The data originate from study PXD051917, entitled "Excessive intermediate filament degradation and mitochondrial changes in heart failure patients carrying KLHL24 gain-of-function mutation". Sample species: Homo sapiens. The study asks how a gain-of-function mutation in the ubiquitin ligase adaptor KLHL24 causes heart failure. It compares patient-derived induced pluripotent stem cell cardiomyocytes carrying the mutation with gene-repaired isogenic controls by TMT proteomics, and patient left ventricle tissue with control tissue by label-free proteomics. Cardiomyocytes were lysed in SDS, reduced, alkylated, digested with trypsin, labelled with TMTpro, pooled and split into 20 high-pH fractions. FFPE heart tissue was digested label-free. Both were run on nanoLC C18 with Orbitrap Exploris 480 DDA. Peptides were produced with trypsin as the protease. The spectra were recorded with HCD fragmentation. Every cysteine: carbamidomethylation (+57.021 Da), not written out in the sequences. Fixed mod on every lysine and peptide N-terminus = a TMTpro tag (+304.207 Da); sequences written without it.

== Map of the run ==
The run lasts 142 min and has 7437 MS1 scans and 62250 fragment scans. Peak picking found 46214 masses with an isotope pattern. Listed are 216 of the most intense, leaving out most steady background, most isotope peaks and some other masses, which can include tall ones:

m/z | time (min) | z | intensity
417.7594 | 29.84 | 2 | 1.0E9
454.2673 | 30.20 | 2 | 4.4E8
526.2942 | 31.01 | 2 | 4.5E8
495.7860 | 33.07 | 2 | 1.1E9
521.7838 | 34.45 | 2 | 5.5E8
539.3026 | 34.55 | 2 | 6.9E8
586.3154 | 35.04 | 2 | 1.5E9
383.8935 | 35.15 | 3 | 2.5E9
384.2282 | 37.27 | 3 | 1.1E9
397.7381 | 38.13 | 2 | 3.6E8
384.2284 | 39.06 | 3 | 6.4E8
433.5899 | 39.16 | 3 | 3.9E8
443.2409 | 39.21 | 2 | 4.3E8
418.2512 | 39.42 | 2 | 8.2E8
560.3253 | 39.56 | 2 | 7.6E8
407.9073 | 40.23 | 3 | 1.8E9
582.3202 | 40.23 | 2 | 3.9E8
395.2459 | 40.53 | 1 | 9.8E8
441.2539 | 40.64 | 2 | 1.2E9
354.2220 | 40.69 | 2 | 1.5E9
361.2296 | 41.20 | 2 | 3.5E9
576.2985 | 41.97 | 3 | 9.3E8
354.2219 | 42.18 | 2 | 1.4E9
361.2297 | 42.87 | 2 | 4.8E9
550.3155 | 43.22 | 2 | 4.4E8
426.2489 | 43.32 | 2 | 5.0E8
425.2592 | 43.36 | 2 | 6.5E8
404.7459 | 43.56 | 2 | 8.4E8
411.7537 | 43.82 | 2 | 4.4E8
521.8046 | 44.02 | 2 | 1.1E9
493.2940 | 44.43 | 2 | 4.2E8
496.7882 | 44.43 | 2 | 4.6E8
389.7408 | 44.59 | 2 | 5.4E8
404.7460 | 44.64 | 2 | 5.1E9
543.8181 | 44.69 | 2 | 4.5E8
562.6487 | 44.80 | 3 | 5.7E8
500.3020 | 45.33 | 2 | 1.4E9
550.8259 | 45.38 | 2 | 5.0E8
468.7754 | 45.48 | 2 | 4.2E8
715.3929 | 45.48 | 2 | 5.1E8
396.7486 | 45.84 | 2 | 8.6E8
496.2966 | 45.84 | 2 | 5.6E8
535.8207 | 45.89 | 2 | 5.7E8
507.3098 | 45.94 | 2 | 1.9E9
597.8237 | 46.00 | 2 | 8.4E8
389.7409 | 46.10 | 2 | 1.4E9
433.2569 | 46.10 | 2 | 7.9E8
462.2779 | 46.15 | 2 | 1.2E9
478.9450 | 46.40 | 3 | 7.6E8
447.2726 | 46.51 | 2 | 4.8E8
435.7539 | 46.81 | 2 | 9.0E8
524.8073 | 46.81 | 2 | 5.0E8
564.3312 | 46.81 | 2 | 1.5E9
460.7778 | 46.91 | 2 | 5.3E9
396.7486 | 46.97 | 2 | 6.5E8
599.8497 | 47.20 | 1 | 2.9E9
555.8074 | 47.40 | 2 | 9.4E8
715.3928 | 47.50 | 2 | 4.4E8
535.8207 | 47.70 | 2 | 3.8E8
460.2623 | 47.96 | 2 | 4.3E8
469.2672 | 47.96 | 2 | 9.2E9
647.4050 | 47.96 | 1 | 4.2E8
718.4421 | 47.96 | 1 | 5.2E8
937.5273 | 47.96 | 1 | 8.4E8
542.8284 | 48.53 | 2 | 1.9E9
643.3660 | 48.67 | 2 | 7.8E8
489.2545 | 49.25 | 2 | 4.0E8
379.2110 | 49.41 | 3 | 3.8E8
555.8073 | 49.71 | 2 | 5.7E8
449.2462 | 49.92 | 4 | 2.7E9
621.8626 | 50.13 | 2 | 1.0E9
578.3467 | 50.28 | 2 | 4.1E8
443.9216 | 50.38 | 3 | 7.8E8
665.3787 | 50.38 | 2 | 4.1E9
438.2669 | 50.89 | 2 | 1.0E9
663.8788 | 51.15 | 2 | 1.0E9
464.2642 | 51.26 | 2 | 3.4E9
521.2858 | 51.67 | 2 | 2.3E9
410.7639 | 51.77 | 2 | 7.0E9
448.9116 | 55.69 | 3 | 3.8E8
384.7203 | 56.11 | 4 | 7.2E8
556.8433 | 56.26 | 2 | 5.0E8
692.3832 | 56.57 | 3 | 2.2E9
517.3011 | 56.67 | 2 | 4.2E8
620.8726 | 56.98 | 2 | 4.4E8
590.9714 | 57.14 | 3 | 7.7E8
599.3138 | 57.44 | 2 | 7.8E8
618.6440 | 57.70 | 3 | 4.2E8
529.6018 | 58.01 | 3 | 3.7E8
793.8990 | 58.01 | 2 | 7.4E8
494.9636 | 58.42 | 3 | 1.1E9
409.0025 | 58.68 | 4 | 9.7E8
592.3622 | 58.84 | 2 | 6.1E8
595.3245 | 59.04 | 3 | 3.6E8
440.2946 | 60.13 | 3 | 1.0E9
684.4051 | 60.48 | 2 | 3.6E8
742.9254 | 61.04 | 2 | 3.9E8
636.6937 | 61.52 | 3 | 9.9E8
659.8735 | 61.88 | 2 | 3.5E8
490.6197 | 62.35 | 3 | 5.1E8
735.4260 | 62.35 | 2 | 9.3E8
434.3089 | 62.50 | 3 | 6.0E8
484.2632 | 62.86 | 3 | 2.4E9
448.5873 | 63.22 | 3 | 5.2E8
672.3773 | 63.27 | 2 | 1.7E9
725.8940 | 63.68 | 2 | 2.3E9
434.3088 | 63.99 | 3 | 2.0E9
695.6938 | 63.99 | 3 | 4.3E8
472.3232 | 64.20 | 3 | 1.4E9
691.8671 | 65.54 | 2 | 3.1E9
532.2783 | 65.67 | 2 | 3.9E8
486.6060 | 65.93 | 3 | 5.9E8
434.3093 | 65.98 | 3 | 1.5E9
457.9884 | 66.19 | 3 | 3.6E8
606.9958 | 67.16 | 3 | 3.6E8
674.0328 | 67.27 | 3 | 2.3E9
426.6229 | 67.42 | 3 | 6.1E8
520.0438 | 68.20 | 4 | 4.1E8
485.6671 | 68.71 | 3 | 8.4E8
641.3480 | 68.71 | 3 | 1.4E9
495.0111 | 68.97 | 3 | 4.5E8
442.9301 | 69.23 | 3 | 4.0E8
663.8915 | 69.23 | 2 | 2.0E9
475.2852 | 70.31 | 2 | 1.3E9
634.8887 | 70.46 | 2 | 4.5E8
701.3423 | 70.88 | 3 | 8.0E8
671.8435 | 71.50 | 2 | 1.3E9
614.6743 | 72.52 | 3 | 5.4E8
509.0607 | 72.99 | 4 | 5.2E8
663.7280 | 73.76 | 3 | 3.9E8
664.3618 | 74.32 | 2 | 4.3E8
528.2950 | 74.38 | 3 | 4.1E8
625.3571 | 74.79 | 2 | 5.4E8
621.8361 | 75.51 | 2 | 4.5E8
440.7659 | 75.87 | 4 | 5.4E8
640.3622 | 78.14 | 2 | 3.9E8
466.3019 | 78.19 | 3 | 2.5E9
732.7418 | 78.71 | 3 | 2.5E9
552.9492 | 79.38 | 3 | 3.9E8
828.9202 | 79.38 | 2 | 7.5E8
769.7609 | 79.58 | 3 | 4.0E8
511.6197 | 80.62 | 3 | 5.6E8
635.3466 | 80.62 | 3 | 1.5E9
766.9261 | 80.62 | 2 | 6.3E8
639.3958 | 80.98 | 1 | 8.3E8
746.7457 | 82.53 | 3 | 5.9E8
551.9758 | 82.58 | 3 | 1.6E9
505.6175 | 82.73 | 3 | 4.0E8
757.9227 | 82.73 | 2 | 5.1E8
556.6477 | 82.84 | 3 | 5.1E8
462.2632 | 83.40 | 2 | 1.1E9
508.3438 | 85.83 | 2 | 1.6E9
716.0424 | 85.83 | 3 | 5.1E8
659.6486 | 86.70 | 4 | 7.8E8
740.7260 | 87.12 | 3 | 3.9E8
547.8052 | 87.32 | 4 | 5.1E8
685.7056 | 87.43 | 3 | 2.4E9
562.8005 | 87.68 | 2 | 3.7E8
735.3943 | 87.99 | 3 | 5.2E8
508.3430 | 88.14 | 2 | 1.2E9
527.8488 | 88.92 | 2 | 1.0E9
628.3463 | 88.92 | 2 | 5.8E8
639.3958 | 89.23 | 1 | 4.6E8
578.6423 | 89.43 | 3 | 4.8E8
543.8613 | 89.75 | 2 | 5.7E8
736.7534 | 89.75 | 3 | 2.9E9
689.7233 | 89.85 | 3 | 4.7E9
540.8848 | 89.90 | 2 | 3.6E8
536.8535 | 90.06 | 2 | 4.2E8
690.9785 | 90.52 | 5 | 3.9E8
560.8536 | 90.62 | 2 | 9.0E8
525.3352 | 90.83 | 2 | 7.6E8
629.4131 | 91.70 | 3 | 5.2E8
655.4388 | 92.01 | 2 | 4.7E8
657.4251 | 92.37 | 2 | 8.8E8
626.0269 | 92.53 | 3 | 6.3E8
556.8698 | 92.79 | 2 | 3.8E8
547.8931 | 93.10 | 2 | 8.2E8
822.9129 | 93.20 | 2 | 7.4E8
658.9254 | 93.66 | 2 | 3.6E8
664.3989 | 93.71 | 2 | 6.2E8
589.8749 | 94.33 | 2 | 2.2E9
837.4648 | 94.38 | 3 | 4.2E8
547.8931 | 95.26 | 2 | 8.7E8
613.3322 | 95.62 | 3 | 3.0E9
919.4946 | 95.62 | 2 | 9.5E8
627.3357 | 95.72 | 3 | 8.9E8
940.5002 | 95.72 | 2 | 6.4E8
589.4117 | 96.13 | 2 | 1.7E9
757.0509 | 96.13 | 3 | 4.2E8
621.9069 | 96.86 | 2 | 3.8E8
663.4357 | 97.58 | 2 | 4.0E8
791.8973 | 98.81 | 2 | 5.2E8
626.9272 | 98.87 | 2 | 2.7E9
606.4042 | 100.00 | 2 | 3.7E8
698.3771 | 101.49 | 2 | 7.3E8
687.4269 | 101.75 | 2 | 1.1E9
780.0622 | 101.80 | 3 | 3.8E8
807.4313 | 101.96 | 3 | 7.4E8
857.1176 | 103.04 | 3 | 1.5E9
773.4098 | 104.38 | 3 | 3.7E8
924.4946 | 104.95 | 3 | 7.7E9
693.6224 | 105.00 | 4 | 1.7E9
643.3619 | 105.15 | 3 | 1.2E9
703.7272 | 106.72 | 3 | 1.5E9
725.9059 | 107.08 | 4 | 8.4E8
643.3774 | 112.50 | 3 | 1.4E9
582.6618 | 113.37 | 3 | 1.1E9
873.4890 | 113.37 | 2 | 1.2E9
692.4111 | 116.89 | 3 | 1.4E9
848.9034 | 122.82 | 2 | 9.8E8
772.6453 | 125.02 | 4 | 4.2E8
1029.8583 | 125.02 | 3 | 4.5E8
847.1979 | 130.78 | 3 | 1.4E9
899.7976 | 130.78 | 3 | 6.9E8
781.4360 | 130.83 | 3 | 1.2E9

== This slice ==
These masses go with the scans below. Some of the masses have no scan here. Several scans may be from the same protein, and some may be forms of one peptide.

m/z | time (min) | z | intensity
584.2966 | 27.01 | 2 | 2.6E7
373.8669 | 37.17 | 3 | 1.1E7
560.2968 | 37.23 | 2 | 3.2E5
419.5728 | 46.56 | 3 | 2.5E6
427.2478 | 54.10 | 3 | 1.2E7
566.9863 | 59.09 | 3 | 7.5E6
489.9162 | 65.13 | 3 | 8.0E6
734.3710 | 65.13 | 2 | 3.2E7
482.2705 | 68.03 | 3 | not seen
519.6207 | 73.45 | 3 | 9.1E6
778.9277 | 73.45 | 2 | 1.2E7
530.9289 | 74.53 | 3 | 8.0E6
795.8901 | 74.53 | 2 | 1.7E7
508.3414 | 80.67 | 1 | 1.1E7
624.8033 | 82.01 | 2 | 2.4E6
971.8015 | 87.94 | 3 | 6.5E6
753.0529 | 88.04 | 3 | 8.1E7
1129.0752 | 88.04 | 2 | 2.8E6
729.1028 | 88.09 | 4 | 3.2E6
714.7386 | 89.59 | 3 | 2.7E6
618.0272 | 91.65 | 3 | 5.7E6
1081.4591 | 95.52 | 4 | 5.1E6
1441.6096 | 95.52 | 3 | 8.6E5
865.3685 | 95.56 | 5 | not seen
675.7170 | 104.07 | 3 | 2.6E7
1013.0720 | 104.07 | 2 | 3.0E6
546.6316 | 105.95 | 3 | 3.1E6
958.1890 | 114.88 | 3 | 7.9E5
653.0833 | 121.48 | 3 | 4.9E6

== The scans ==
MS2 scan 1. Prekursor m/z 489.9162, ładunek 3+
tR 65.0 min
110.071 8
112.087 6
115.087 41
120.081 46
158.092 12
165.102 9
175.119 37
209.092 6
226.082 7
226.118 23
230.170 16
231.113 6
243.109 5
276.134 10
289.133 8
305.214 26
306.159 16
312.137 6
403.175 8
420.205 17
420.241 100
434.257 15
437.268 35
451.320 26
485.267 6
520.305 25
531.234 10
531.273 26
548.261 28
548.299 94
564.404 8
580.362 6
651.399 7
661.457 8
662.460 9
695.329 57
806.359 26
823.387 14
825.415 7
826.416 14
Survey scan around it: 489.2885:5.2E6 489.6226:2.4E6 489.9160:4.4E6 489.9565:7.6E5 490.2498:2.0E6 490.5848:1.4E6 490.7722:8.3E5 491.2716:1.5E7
Peptide candidates:
* DQPQFQNMR - almost certain, 99%
Ions assigned: 175.119: y1, 306.159: y2, 420.205: y3, 548.261: y4, 695.329: y5, 823.387: y6, 420.241: b1, 548.299: b2, 158.092: y1-NH3, 289.133: y2-NH3, 403.175: y3-NH3, 531.234: y4-NH3, 806.359: y6-NH3, 531.273: b2-NH3, 520.305: a2, 226.118: QP internal, 243.109: QN internal, 276.134: QF internal, 112.087: Imm-R-NH3, 120.081: Imm-F, 305.214: cleaved tag

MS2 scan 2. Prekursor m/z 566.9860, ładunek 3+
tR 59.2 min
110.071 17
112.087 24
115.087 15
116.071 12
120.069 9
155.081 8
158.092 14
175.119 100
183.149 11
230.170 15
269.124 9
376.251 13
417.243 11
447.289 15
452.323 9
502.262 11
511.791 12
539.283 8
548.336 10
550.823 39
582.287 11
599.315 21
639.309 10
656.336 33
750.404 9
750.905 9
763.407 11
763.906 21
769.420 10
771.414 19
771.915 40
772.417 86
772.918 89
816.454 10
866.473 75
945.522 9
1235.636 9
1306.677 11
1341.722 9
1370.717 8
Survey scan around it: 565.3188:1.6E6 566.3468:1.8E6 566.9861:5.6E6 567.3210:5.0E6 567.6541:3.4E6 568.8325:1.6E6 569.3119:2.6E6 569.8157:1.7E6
Peptide candidates:
* AATERPLGPPTER - almost certain, 99%
Ions assigned: 175.119: y1, 502.262: y4, 599.315: y5, 656.336: y6, 769.420: y7, 866.473: y8, 511.791: y9²⁺, 376.251: b1, 447.289: b2, 548.336: b3, 417.243: b5²⁺, 550.823: b8²⁺, 158.092: y1-NH3, 582.287: y5-NH3, 639.309: y6-NH3, 1235.636: y11-NH3, 1306.677: y12-NH3, 816.454: b5-NH3, 155.081: GP internal, 112.087: Imm-R-NH3

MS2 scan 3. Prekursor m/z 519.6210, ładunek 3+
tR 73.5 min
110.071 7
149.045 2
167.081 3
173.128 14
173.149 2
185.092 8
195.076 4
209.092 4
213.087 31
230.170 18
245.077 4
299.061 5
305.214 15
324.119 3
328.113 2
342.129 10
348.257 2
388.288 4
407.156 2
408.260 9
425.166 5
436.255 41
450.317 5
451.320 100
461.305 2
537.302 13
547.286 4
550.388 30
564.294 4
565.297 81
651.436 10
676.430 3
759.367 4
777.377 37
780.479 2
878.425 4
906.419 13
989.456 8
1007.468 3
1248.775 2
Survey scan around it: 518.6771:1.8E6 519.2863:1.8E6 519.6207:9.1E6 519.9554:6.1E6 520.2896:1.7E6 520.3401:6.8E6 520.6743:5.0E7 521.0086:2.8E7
Peptide candidates:
* MEPDETVK - almost certain, 99%
Ions assigned: 451.320: y1, 550.388: y2, 651.436: y3, 780.479: y4, 436.255: b1, 565.297: b2, 777.377: b4, 906.419: b5, 1007.468: b6, 547.286: b2-H2O, 759.367: b4-H2O, 989.456: b6-H2O, 408.260: a1, 537.302: a2, 878.425: a5, 185.092: PD-CO internal, 213.087: PD internal, 245.077: DE internal, 324.119: EPD-H2O internal, 342.129: EPD internal, 305.214: cleaved tag

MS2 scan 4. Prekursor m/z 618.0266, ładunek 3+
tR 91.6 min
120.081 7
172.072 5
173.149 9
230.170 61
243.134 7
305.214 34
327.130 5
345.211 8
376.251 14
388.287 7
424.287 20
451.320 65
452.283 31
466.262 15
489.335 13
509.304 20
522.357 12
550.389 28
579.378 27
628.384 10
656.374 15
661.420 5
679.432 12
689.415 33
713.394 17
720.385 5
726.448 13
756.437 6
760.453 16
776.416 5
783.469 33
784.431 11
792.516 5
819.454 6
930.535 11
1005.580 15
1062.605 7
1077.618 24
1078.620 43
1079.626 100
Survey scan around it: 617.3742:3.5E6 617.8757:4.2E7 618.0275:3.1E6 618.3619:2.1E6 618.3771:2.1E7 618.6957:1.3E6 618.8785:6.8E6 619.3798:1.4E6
Peptide candidates:
* ALEAANGELEVK - almost certain, 99%
Ions assigned: 451.320: y1, 550.389: y2, 679.432: y3, 792.516: y4, 376.251: b1, 489.335: b2, 689.415: b4, 760.453: b5, 661.420: y3-H2O, 305.214: cleaved tag

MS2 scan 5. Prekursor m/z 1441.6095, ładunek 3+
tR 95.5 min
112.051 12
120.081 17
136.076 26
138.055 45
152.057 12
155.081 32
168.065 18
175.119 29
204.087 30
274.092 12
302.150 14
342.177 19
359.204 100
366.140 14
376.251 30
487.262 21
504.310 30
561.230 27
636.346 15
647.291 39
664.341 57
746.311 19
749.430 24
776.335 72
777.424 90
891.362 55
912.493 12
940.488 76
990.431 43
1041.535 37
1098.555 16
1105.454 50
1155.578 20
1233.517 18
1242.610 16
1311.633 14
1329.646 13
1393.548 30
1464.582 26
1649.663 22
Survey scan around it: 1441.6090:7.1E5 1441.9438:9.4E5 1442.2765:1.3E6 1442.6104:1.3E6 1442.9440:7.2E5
Peptide candidates:
* AQCIYTGGSSYTCSCLPGFSGDGQACQDVDECQPSR - almost certain, 99%
Ions assigned: 175.119: y1, 359.204: y3, 487.262: y4, 647.291: y5, 776.335: y6, 891.362: y7, 990.431: y8, 1105.454: y9, 1233.517: y10, 1393.548: y11, 1464.582: y12, 1649.663: y14, 376.251: b1, 504.310: b2, 664.341: b3, 777.424: b4, 940.488: b5, 1041.535: b6, 1098.555: b7, 1155.578: b8, 1242.610: b9, 1329.646: b10, 342.177: y3-NH3, 1311.633: b10-H2O, 636.346: a3, 749.430: a4, 912.493: a5, 155.081: PG internal, 302.150: PGF internal, 561.230: PGFSGD internal, 120.081: Imm-F, 136.076: Imm-Y

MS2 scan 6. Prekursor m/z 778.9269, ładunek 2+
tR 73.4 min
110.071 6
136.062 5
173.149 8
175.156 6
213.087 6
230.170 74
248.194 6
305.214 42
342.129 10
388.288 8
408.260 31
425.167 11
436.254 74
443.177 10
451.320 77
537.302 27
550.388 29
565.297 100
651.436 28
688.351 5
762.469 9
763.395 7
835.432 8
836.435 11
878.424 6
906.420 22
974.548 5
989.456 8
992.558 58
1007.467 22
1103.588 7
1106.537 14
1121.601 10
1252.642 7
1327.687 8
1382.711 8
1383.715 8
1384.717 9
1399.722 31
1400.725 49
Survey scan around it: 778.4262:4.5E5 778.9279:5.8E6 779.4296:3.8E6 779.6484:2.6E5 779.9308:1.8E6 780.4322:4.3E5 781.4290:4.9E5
The same neutral mass as scan 3, in a different charge state and at about the same time. Recurring here: that scan's b1, b2, b5, b6, y1, y2 and y3.
Peptide candidates:
* MEPDETVK - almost certain, 99%
Ions assigned: 451.320: y1, 550.388: y2, 651.436: y3, 992.558: y6, 1121.601: y7, 436.254: b1, 565.297: b2, 906.420: b5, 1007.467: b6, 1106.537: b7, 762.469: y4-H2O, 974.548: y6-H2O, 1103.588: y7-H2O, 989.456: b6-H2O, 408.260: a1, 537.302: a2, 878.424: a5, 213.087: PD internal, 342.129: EPD internal, 443.177: PDET internal, 305.214: cleaved tag

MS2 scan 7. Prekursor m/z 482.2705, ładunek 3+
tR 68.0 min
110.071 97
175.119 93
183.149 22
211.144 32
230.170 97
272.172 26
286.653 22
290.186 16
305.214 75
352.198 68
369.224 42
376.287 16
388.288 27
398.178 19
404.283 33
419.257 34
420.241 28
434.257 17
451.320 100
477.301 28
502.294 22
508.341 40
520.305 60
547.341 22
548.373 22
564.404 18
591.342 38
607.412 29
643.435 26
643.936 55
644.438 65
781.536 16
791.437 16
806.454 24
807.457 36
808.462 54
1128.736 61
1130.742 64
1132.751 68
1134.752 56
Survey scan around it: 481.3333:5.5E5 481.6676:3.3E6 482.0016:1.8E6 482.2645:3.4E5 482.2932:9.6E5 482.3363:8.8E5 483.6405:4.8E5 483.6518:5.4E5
Peptide candidates:
* DCTEALK - highly likely, 90%
Ions assigned: 451.320: y1, 564.404: y2, 420.241: b1, 305.214: cleaved tag

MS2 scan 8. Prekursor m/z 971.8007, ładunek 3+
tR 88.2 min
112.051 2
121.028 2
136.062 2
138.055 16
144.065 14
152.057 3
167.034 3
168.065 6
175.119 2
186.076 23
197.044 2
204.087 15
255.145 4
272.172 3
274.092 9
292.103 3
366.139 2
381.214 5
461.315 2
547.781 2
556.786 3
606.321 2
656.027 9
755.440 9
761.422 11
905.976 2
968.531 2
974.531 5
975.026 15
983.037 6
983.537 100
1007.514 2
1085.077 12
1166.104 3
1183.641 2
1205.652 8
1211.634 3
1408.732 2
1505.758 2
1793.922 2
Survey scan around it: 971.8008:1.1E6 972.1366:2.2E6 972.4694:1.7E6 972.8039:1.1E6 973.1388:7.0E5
Peptide candidates:
* RGGADTYSVPSVLSPR + O-linked sugar of composition HexNAc1Hex1NeuAc2 (+947.323 Da) (site open) - highly likely, 90%
Ions assigned: 175.119: y1, 272.172: y2, 755.440: y7, 1205.652: y11, 1505.758: y15, 461.315: b1, 761.422: b5, 381.214: b5²⁺, 556.786: b8²⁺, 1211.634: b9, 606.321: b9²⁺, 255.145: y2-NH3, 1007.514: b7-H2O, 547.781: b8-H2O²⁺, 1183.641: a9, 138.055: oxonium HexNAc fragment, 144.065: oxonium HexNAc fragment, 168.065: oxonium HexNAc-2H2O, 186.076: oxonium HexNAc-H2O, 204.087: oxonium HexNAc, 274.092: oxonium NeuAc-H2O, 292.103: oxonium NeuAc, 366.139: oxonium HexHexNAc, 656.027: Y0³⁺, 983.537: Y0²⁺, 1085.077: Y1²⁺

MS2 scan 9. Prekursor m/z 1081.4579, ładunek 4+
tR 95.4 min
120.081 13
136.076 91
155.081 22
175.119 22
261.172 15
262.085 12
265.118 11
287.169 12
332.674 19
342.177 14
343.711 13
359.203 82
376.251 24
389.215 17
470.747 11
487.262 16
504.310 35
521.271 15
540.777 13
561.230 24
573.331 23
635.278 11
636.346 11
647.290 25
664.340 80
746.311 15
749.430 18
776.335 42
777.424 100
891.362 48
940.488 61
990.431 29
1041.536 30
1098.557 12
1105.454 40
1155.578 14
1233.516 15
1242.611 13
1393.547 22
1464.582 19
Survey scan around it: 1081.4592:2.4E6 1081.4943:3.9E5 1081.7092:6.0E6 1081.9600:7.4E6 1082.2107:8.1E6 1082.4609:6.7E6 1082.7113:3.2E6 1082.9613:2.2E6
The same neutral mass as scan 5, in a different charge state and at about the same time. Shared peaks include scan 5's y5, y6, y7, y8, y9, y10, y11 and y12.
Peptide candidates:
* AQCIYTGGSSYTCSCLPGFSGDGQACQDVDECQPSR - almost certain, 99%
Ions assigned: 175.119: y1, 359.203: y3, 487.262: y4, 647.290: y5, 776.335: y6, 891.362: y7, 990.431: y8, 1105.454: y9, 1233.516: y10, 1393.547: y11, 1464.582: y12, 376.251: b1, 504.310: b2, 664.340: b3, 777.424: b4, 940.488: b5, 1041.536: b6, 1098.557: b7, 1155.578: b8, 1242.611: b9, 342.177: y3-NH3, 636.346: a3, 749.430: a4, 155.081: PG internal, 262.085: TC internal, 265.118: YT internal, 561.230: PGFSGD internal, 120.081: Imm-F, 136.076: Imm-Y

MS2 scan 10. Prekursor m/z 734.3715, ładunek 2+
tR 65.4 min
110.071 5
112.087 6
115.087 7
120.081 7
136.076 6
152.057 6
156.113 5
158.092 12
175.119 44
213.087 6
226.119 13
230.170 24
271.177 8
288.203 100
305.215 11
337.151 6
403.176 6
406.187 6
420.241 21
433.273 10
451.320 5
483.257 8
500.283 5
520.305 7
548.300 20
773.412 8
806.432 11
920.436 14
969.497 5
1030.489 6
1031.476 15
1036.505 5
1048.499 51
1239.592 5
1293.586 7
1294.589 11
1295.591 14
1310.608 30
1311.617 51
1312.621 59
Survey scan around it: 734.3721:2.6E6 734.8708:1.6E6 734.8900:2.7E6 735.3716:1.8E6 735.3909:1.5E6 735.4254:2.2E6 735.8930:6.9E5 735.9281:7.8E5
The same neutral mass as scan 1, at another charge and at about the same time. The peaks in common include that scan's b1, b2 and y1.
Peptide candidates:
* DQPQFQNMR - almost certain, 99%
Ions assigned: 175.119: y1, 920.436: y7, 1048.499: y8, 420.241: b1, 548.300: b2, 773.412: b4, 158.092: y1-NH3, 403.176: y3-NH3, 1031.476: y8-NH3, 520.305: a2, 112.087: Imm-R-NH3, 120.081: Imm-F, 305.215: cleaved tag
Probably co-isolated: QSTNAYPDLR (2+), giving 288.203: y2, 500.283: y4, 806.432: b5, 969.497: b6, 1036.505: y9

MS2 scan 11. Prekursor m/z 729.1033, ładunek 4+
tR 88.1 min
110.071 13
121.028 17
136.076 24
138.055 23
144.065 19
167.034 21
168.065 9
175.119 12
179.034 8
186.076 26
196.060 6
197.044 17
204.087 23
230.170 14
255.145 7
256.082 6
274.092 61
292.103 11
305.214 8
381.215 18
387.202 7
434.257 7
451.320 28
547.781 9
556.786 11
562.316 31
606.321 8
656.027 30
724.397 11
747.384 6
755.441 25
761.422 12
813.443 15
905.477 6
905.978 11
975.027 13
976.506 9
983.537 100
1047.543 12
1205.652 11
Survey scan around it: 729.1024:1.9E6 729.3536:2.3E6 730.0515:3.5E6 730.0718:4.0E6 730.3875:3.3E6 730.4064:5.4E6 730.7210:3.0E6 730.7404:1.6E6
Peptide candidates: unassigned

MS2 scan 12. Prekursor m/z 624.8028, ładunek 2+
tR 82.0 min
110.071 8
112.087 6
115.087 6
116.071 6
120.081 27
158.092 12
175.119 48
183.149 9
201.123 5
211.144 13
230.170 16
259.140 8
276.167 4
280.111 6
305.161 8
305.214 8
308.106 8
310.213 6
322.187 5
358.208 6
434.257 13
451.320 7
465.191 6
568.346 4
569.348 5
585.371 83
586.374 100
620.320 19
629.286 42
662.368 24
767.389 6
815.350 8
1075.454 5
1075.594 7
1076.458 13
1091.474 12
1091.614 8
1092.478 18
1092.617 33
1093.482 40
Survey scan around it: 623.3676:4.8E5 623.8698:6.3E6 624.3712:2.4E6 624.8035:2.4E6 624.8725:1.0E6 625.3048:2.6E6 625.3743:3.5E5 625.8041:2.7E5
Peptide candidates:
* EADFCFR - almost certain, 99%
Ions assigned: 175.119: y1, 322.187: y2, 629.286: y4, 815.350: y6, 434.257: b1, 620.320: b3, 767.389: b4, 158.092: y1-NH3, 305.161: y2-NH3, 465.191: y3-NH3, 112.087: Imm-R-NH3, 120.081: Imm-F, 305.214: cleaved tag

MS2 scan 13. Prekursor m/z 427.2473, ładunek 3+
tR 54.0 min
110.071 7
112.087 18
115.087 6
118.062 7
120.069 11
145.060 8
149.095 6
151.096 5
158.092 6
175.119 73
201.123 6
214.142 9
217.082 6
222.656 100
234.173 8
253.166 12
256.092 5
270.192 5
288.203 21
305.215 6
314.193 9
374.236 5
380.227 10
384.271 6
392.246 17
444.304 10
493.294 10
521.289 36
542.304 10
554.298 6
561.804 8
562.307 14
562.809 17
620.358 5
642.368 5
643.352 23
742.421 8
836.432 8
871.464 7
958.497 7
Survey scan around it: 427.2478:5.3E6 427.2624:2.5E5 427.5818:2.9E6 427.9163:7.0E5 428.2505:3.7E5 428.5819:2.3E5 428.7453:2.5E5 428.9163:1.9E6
Peptide candidates:
* SEVTDLRR - almost certain, 99%
Ions assigned: 175.119: y1, 444.304: y3, 222.656: y3²⁺, 380.227: y6²⁺, 392.246: b1, 521.289: b2, 620.358: b3, 836.432: b5, 158.092: y1-NH3, 314.193: y2-NH3, 214.142: y3-NH3²⁺, 542.304: y4-NH3, 642.368: y5-H2O, 643.352: y5-NH3, 742.421: y6-NH3, 871.464: y7-NH3, 493.294: a2, 201.123: VT internal, 217.082: TD internal, 270.192: LR internal, 112.087: Imm-R-NH3, 305.215: cleaved tag

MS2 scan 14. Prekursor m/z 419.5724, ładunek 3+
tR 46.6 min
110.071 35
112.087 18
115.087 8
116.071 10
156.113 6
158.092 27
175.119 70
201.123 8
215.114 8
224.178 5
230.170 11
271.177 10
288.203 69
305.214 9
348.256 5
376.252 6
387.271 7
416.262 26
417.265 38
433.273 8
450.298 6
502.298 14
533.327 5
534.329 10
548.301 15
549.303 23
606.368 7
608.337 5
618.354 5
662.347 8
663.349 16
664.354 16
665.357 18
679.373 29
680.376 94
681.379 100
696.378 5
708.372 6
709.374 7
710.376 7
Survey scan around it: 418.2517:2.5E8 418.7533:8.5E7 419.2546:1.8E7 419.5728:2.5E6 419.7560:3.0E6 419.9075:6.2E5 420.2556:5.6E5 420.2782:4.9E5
Peptide candidates:
* AGQGHDVLR - almost certain, 99%
Ions assigned: 175.119: y1, 288.203: y2, 387.271: y3, 502.298: y4, 696.378: y6, 376.252: b1, 433.273: b2, 618.354: b4, 158.092: y1-NH3, 271.177: y2-NH3, 348.256: a1, 110.071: Imm-H, 112.087: Imm-R-NH3, 305.214: cleaved tag

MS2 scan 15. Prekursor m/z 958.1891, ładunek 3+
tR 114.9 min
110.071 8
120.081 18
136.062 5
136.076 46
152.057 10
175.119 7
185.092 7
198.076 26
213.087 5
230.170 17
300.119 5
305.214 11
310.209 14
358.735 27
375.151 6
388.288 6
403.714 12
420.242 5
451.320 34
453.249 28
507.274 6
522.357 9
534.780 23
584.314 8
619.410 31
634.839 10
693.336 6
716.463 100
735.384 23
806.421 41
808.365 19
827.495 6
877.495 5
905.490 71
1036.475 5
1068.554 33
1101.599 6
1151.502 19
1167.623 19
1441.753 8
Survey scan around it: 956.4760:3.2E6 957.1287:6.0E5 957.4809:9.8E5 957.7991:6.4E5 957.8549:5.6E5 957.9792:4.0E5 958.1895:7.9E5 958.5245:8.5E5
Peptide candidates:
* SDIDAVYVTTN(deam)GIIATSEPPAK picked at isotope +1 - highly likely, 90%
Ions assigned: 451.320: y1, 522.357: y2, 619.410: y3, 310.209: y3²⁺, 716.463: y4, 358.735: y4²⁺, 507.274: b2, 735.384: b4, 806.421: b5, 905.490: b6, 1068.554: b7, 1167.623: b8, 827.495: y5-H2O, 877.495: a6, 375.151: TTN(deam)G internal, 136.076: Imm-Y, 305.214: cleaved tag

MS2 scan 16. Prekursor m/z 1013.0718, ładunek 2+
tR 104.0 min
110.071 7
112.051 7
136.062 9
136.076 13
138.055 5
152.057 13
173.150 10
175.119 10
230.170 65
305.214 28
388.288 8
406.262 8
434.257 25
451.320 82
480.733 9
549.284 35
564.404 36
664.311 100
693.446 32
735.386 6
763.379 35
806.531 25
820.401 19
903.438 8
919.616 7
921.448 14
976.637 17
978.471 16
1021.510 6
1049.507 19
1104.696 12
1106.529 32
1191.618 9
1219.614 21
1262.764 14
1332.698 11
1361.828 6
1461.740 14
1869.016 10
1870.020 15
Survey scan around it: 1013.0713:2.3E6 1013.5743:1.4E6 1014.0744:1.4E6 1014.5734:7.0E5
Peptide candidates:
* EDDVGTGAGLLEIK - almost certain, 99%
Ions assigned: 451.320: y1, 564.404: y2, 693.446: y3, 806.531: y4, 919.616: y5, 976.637: y6, 1104.696: y8, 1262.764: y10, 1361.828: y11, 434.257: b1, 549.284: b2, 664.311: b3, 763.379: b4, 820.401: b5, 921.448: b6, 978.471: b7, 1049.507: b8, 1106.529: b9, 1219.614: b10, 1332.698: b11, 1461.740: b12, 903.438: b6-H2O, 406.262: a1, 735.386: a4, 1021.510: a8, 1191.618: a10, 305.214: cleaved tag

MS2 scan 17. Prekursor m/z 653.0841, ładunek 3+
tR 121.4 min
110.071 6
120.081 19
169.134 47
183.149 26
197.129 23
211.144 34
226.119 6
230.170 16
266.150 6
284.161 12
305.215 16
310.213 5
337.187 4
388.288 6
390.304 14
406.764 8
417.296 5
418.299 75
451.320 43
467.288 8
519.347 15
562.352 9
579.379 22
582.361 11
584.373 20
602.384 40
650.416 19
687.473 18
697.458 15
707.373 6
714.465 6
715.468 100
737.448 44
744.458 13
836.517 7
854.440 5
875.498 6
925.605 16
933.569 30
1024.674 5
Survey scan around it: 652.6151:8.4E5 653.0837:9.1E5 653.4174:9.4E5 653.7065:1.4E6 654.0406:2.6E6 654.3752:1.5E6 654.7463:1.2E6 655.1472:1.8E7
Peptide candidates:
* LPSIPLVPVSAQK - almost certain, 99%
Ions assigned: 451.320: y1, 579.379: y2, 650.416: y3, 737.448: y4, 836.517: y5, 933.569: y6, 467.288: y6²⁺, 418.299: b1, 602.384: b3, 715.468: b4, 925.605: b6, 1024.674: b7, 562.352: y2-NH3, 584.373: b3-H2O, 697.458: b4-H2O, 390.304: a1, 687.473: a4, 169.134: VP-CO internal, 183.149: IP-CO internal, 197.129: VP internal, 211.144: IP internal, 266.150: PVS-H2O internal, 284.161: PVS internal, 310.213: PLV internal, 305.215: cleaved tag

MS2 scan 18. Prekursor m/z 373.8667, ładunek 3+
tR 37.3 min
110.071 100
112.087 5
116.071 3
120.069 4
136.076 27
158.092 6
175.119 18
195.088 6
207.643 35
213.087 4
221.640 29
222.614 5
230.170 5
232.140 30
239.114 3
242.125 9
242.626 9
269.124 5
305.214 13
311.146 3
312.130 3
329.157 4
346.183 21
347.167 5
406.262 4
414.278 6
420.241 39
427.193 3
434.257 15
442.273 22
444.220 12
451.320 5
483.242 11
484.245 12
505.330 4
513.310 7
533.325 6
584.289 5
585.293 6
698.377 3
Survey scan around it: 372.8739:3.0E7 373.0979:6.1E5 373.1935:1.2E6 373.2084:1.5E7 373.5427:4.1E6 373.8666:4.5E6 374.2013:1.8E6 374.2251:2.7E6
Peptide candidates:
* HAYPDGR - almost certain, 99%
Ions assigned: 175.119: y1, 232.140: y2, 347.167: y3, 444.220: y4, 222.614: y4²⁺, 442.273: b1, 221.640: b1²⁺, 513.310: b2, 158.092: y1-NH3, 329.157: y3-H2O, 427.193: y4-NH3, 414.278: a1, 213.087: PD internal, 110.071: Imm-H, 112.087: Imm-R-NH3, 136.076: Imm-Y, 305.214: cleaved tag

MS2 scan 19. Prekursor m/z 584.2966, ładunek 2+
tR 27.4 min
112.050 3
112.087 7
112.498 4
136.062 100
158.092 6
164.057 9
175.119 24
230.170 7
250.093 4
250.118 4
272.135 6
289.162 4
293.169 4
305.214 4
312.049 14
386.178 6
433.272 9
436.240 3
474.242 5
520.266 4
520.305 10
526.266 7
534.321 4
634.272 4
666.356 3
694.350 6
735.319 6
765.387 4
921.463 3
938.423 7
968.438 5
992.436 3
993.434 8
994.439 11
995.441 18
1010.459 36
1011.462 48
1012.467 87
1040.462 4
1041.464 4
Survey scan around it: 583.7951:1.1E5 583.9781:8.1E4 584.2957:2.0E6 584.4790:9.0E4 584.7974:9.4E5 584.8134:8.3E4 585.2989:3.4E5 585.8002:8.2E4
Peptide candidates:
* QTCANNR - almost certain, 99%
Ions assigned: 175.119: y1, 289.162: y2, 474.242: y4, 634.272: y5, 735.319: y6, 433.272: b1, 534.321: b2, 694.350: b3, 765.387: b4, 158.092: y1-NH3, 272.135: y2-NH3, 386.178: y3-NH3, 666.356: a3, 112.087: Imm-R-NH3, 305.214: cleaved tag

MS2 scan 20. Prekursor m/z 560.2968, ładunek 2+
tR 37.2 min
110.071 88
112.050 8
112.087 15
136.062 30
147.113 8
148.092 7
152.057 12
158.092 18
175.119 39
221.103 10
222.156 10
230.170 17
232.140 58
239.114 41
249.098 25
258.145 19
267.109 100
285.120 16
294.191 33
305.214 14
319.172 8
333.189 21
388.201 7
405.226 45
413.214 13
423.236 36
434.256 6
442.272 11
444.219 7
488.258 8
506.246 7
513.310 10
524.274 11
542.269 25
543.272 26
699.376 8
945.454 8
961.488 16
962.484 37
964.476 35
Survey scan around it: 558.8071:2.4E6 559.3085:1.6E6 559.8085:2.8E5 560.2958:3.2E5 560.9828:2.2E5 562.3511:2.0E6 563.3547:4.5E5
Same neutral mass as scan 18, in a different charge state and at about the same time. The peaks in common include that scan's b1, b2, y1, y2 and y4.
Peptide candidates:
* HAYPDGR - highly likely, 95%
Ions assigned: 175.119: y1, 232.140: y2, 444.219: y4, 442.272: b1, 513.310: b2, 158.092: y1-NH3, 110.071: Imm-H, 112.087: Imm-R-NH3, 305.214: cleaved tag

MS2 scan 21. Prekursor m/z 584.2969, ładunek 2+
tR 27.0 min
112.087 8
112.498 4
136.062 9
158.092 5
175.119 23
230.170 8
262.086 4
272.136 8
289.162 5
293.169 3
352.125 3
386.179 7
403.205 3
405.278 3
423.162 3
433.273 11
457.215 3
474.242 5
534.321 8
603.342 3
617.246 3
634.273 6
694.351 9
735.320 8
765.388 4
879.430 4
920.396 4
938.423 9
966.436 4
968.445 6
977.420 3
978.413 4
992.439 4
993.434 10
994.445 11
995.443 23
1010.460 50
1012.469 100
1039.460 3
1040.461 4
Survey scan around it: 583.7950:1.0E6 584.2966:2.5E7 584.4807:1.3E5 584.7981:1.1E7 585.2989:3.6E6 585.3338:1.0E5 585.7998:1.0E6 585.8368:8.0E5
Same precursor as scan 19 and at about the same time. The peaks in common include that scan's b2, b3, b4, y1, y2, y4, y5 and y6.
Peptide candidates:
* QTCANNR - almost certain, 99%
Ions assigned: 175.119: y1, 289.162: y2, 403.205: y3, 474.242: y4, 634.273: y5, 735.320: y6, 433.273: b1, 534.321: b2, 694.351: b3, 765.388: b4, 879.430: b5, 158.092: y1-NH3, 272.136: y2-NH3, 386.179: y3-NH3, 457.215: y4-NH3, 617.246: y5-NH3, 405.278: a1, 112.087: Imm-R-NH3

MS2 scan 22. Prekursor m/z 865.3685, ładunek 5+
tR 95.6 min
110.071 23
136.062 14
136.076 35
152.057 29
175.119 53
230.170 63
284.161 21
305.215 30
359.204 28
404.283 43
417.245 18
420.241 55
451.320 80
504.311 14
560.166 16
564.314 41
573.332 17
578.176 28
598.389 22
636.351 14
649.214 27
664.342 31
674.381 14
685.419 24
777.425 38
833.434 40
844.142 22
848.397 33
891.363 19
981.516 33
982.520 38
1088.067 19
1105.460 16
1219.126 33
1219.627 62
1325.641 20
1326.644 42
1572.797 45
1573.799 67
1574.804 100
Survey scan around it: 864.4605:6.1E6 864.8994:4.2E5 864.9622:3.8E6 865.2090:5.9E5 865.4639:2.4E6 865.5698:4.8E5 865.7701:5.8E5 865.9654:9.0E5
The same neutral mass as scan 5, at another charge and at about the same time. The peaks in common include that scan's b2, b3, b4, y1, y3, y7 and y9.
Peptide candidates:
* AQCIYTGGSSYTCSCLPGFSGDGQACQDVDECQPSR - about even, 60%
Ions assigned: 175.119: y1, 359.204: y3, 891.363: y7, 1105.460: y9, 504.311: b2, 664.342: b3, 777.425: b4, 636.351: a3, 136.076: Imm-Y, 305.215: cleaved tag

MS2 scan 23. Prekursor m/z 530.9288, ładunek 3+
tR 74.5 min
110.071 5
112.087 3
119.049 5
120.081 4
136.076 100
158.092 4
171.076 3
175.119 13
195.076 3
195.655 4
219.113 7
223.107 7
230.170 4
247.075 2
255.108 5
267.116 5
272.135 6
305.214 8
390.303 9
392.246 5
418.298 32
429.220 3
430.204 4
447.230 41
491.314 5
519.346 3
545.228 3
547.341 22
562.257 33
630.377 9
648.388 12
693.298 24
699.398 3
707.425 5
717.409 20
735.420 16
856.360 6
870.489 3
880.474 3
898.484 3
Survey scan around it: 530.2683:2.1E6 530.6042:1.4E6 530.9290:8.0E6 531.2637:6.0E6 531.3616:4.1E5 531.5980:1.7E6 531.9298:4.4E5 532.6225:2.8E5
Peptide candidates:
* IETSYMDGTNR - almost certain, 99%
Ions assigned: 175.119: y1, 447.230: y4, 562.257: y5, 693.298: y6, 856.360: y7, 418.298: b1, 547.341: b2, 648.388: b3, 735.420: b4, 898.484: b5, 158.092: y1-NH3, 272.135: y2-NH3, 429.220: y4-H2O, 430.204: y4-NH3, 545.228: y5-NH3, 630.377: b3-H2O, 717.409: b4-H2O, 880.474: b5-H2O, 390.303: a1, 519.346: a2, 707.425: a4, 870.489: a5, 247.075: MD internal, 112.087: Imm-R-NH3, 136.076: Imm-Y, 305.214: cleaved tag

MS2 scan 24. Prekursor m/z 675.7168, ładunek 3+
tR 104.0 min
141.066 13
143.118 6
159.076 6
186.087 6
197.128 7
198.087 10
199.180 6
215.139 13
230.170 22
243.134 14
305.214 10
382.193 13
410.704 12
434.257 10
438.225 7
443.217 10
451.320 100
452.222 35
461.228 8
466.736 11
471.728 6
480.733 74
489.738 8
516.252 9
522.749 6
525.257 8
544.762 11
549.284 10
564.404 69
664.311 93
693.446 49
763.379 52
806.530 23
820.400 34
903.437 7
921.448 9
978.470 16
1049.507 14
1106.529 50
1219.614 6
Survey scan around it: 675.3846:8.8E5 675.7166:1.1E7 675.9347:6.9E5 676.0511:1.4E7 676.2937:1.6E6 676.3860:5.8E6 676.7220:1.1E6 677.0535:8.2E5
Same neutral mass as scan 16, at another charge and at about the same time. The peaks in common include that scan's b7, b8, b9, b10, y1, y2, y3 and y4.
Peptide candidates:
* EDDVGTGAGLLEIK - almost certain, 99%
Ions assigned: 451.320: y1, 564.404: y2, 693.446: y3, 806.530: y4, 434.257: b1, 549.284: b2, 664.311: b3, 763.379: b4, 820.400: b5, 921.448: b6, 978.470: b7, 1049.507: b8, 1106.529: b9, 1219.614: b10, 903.437: b6-H2O, 141.066: GT-H2O internal, 159.076: GT internal, 186.087: GAG internal, 215.139: LE-CO internal, 243.134: LE internal, 305.214: cleaved tag

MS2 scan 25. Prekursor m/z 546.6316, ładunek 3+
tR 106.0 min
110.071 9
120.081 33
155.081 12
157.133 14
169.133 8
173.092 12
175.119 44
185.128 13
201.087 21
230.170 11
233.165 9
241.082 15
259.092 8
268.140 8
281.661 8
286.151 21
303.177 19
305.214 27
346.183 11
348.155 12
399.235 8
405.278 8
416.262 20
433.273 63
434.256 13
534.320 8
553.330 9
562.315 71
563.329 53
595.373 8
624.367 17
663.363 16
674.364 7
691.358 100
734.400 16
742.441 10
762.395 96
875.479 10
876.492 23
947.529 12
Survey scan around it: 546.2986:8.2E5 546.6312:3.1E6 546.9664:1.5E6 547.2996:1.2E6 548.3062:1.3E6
Peptide candidates:
* QEEALAEFLQR - almost certain, 99%
Ions assigned: 175.119: y1, 303.177: y2, 416.262: y3, 563.329: y4, 876.492: y7, 947.529: y8, 433.273: b1, 562.315: b2, 691.358: b3, 762.395: b4, 875.479: b5, 286.151: y2-NH3, 399.235: y3-NH3, 674.364: y5-H2O, 405.278: a1, 534.320: a2, 663.363: a3, 734.400: a4, 157.133: AL-CO internal, 173.092: EA-CO internal, 185.128: AL internal, 201.087: EA internal, 241.082: EE-H2O internal, 259.092: EE internal, 348.155: AEF internal, 120.081: Imm-F, 305.214: cleaved tag

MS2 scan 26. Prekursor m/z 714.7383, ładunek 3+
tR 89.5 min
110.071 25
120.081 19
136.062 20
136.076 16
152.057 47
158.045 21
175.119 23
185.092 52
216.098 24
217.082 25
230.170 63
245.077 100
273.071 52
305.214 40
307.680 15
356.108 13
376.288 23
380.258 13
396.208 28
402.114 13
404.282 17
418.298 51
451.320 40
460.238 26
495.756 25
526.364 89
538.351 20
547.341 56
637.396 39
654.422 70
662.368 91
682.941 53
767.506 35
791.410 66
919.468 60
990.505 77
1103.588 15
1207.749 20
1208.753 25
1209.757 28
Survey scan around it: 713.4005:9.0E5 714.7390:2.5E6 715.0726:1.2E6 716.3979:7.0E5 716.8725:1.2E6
Peptide candidates: unknown

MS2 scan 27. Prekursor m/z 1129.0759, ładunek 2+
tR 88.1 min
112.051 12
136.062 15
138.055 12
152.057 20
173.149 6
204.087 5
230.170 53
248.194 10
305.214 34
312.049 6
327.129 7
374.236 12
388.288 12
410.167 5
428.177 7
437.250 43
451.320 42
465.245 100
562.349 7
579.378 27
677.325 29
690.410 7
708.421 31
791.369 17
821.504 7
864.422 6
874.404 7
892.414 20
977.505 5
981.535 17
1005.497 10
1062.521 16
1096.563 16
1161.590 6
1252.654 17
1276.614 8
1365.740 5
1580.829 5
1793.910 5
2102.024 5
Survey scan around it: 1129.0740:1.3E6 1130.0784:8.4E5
Peptide candidates:
* CPDNTLGVDCIEQK - almost certain, 99%
Ions assigned: 451.320: y1, 579.378: y2, 708.421: y3, 821.504: y4, 981.535: y5, 1096.563: y6, 1252.654: y8, 1365.740: y9, 1580.829: y11, 465.245: b1, 677.325: b3, 791.369: b4, 892.414: b5, 1005.497: b6, 1062.521: b7, 1161.590: b8, 1276.614: b9, 562.349: y2-NH3, 690.410: y3-H2O, 874.404: b5-H2O, 437.250: a1, 864.422: a5, 977.505: a6, 327.129: PDN internal, 428.177: PDNT internal, 305.214: cleaved tag

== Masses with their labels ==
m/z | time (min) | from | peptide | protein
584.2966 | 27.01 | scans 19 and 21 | QTCANNR | NID1
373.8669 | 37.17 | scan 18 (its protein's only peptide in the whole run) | HAYPDGR | MKRN1 (or a close relative) (rests on one peptide)
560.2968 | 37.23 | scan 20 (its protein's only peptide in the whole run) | HAYPDGR | MKRN1 (or a close relative) (rests on one peptide)
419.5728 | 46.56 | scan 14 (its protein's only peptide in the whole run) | AGQGHDVLR | DOK1 (rests on one peptide)
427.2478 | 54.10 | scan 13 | SEVTDLRR | KRT19 (or a close relative)
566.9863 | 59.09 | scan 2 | AATERPLGPPTER | NID1
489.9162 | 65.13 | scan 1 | DQPQFQNMR | RAD23A
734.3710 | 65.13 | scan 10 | DQPQFQNMR | RAD23A
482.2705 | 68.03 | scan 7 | DCTEALK | TOMM34
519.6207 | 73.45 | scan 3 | MEPDETVK | RAD23A
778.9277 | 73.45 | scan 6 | MEPDETVK | RAD23A
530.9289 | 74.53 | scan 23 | IETSYMDGTNR | NID1
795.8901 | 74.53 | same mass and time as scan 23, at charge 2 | IETSYMDGTNR | NID1
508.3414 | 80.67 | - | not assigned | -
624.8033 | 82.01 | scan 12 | EADFCFR | VPS18
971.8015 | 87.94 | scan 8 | RGGADTYSVPSVLSPR plus O-linked sugar of composition HexNAc1Hex1NeuAc2 (+947.323 Da), site not determined | NID1
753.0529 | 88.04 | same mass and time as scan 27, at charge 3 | CPDNTLGVDCIEQK | NID1
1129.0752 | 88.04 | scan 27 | CPDNTLGVDCIEQK | NID1
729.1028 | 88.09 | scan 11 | not assigned | -
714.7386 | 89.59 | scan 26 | not assigned | -
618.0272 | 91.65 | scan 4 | ALEAANGELEVK | KRT19 (or a close relative)
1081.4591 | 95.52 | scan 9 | AQCIYTGGSSYTCSCLPGFSGDGQACQDVDECQPSR | NID1
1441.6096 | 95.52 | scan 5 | AQCIYTGGSSYTCSCLPGFSGDGQACQDVDECQPSR | NID1
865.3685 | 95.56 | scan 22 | AQCIYTGGSSYTCSCLPGFSGDGQACQDVDECQPSR (uncertain) | NID1, if the peptide is right
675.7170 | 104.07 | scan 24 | EDDVGTGAGLLEIK | CCT3
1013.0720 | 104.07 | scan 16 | EDDVGTGAGLLEIK | CCT3
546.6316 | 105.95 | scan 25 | QEEALAEFLQR | VPS18
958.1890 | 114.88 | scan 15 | SDIDAVYVTTN(deam)GIIATSEPPAK picked at isotope +1 | NID1
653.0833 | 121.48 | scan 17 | LPSIPLVPVSAQK | TOMM34

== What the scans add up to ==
- Scans 1, 3, 6 and 10: 2 peptides of UV excision repair protein RAD23 homolog A (RAD23A, P54725). These scans cover residues 19-26 and 237-245 of its 363 residues.
- Scans 2, 5, 8, 9, 15, 19, 21, 23 and 27: 7 peptides of Nidogen-1 (NID1, P14543). These scans cover residues 69-90, 320-335, 337-349, 388-394, 775-810, 1090-1100 and 1234-1247 of its 1247 residues. Scan 22 may belong here too.
- Scans 4 and 13: 2 peptides of Keratin, type I cytoskeletal 19 (KRT19, P08727). These scans cover residues 100-111 and 294-301 of its 400 residues. 1 of the peptides could also come from a close relative.
- Scans 7 and 17: 2 peptides of Mitochondrial import receptor subunit TOM34 (TOMM34, Q15785). These scans cover residues 144-156 and 249-255 of its 309 residues.
- Scans 12 and 25: 2 peptides of Vacuolar protein sorting-associated protein 18 homolog (VPS18, Q9P253). These scans cover residues 429-435 and 465-475 of its 973 residues.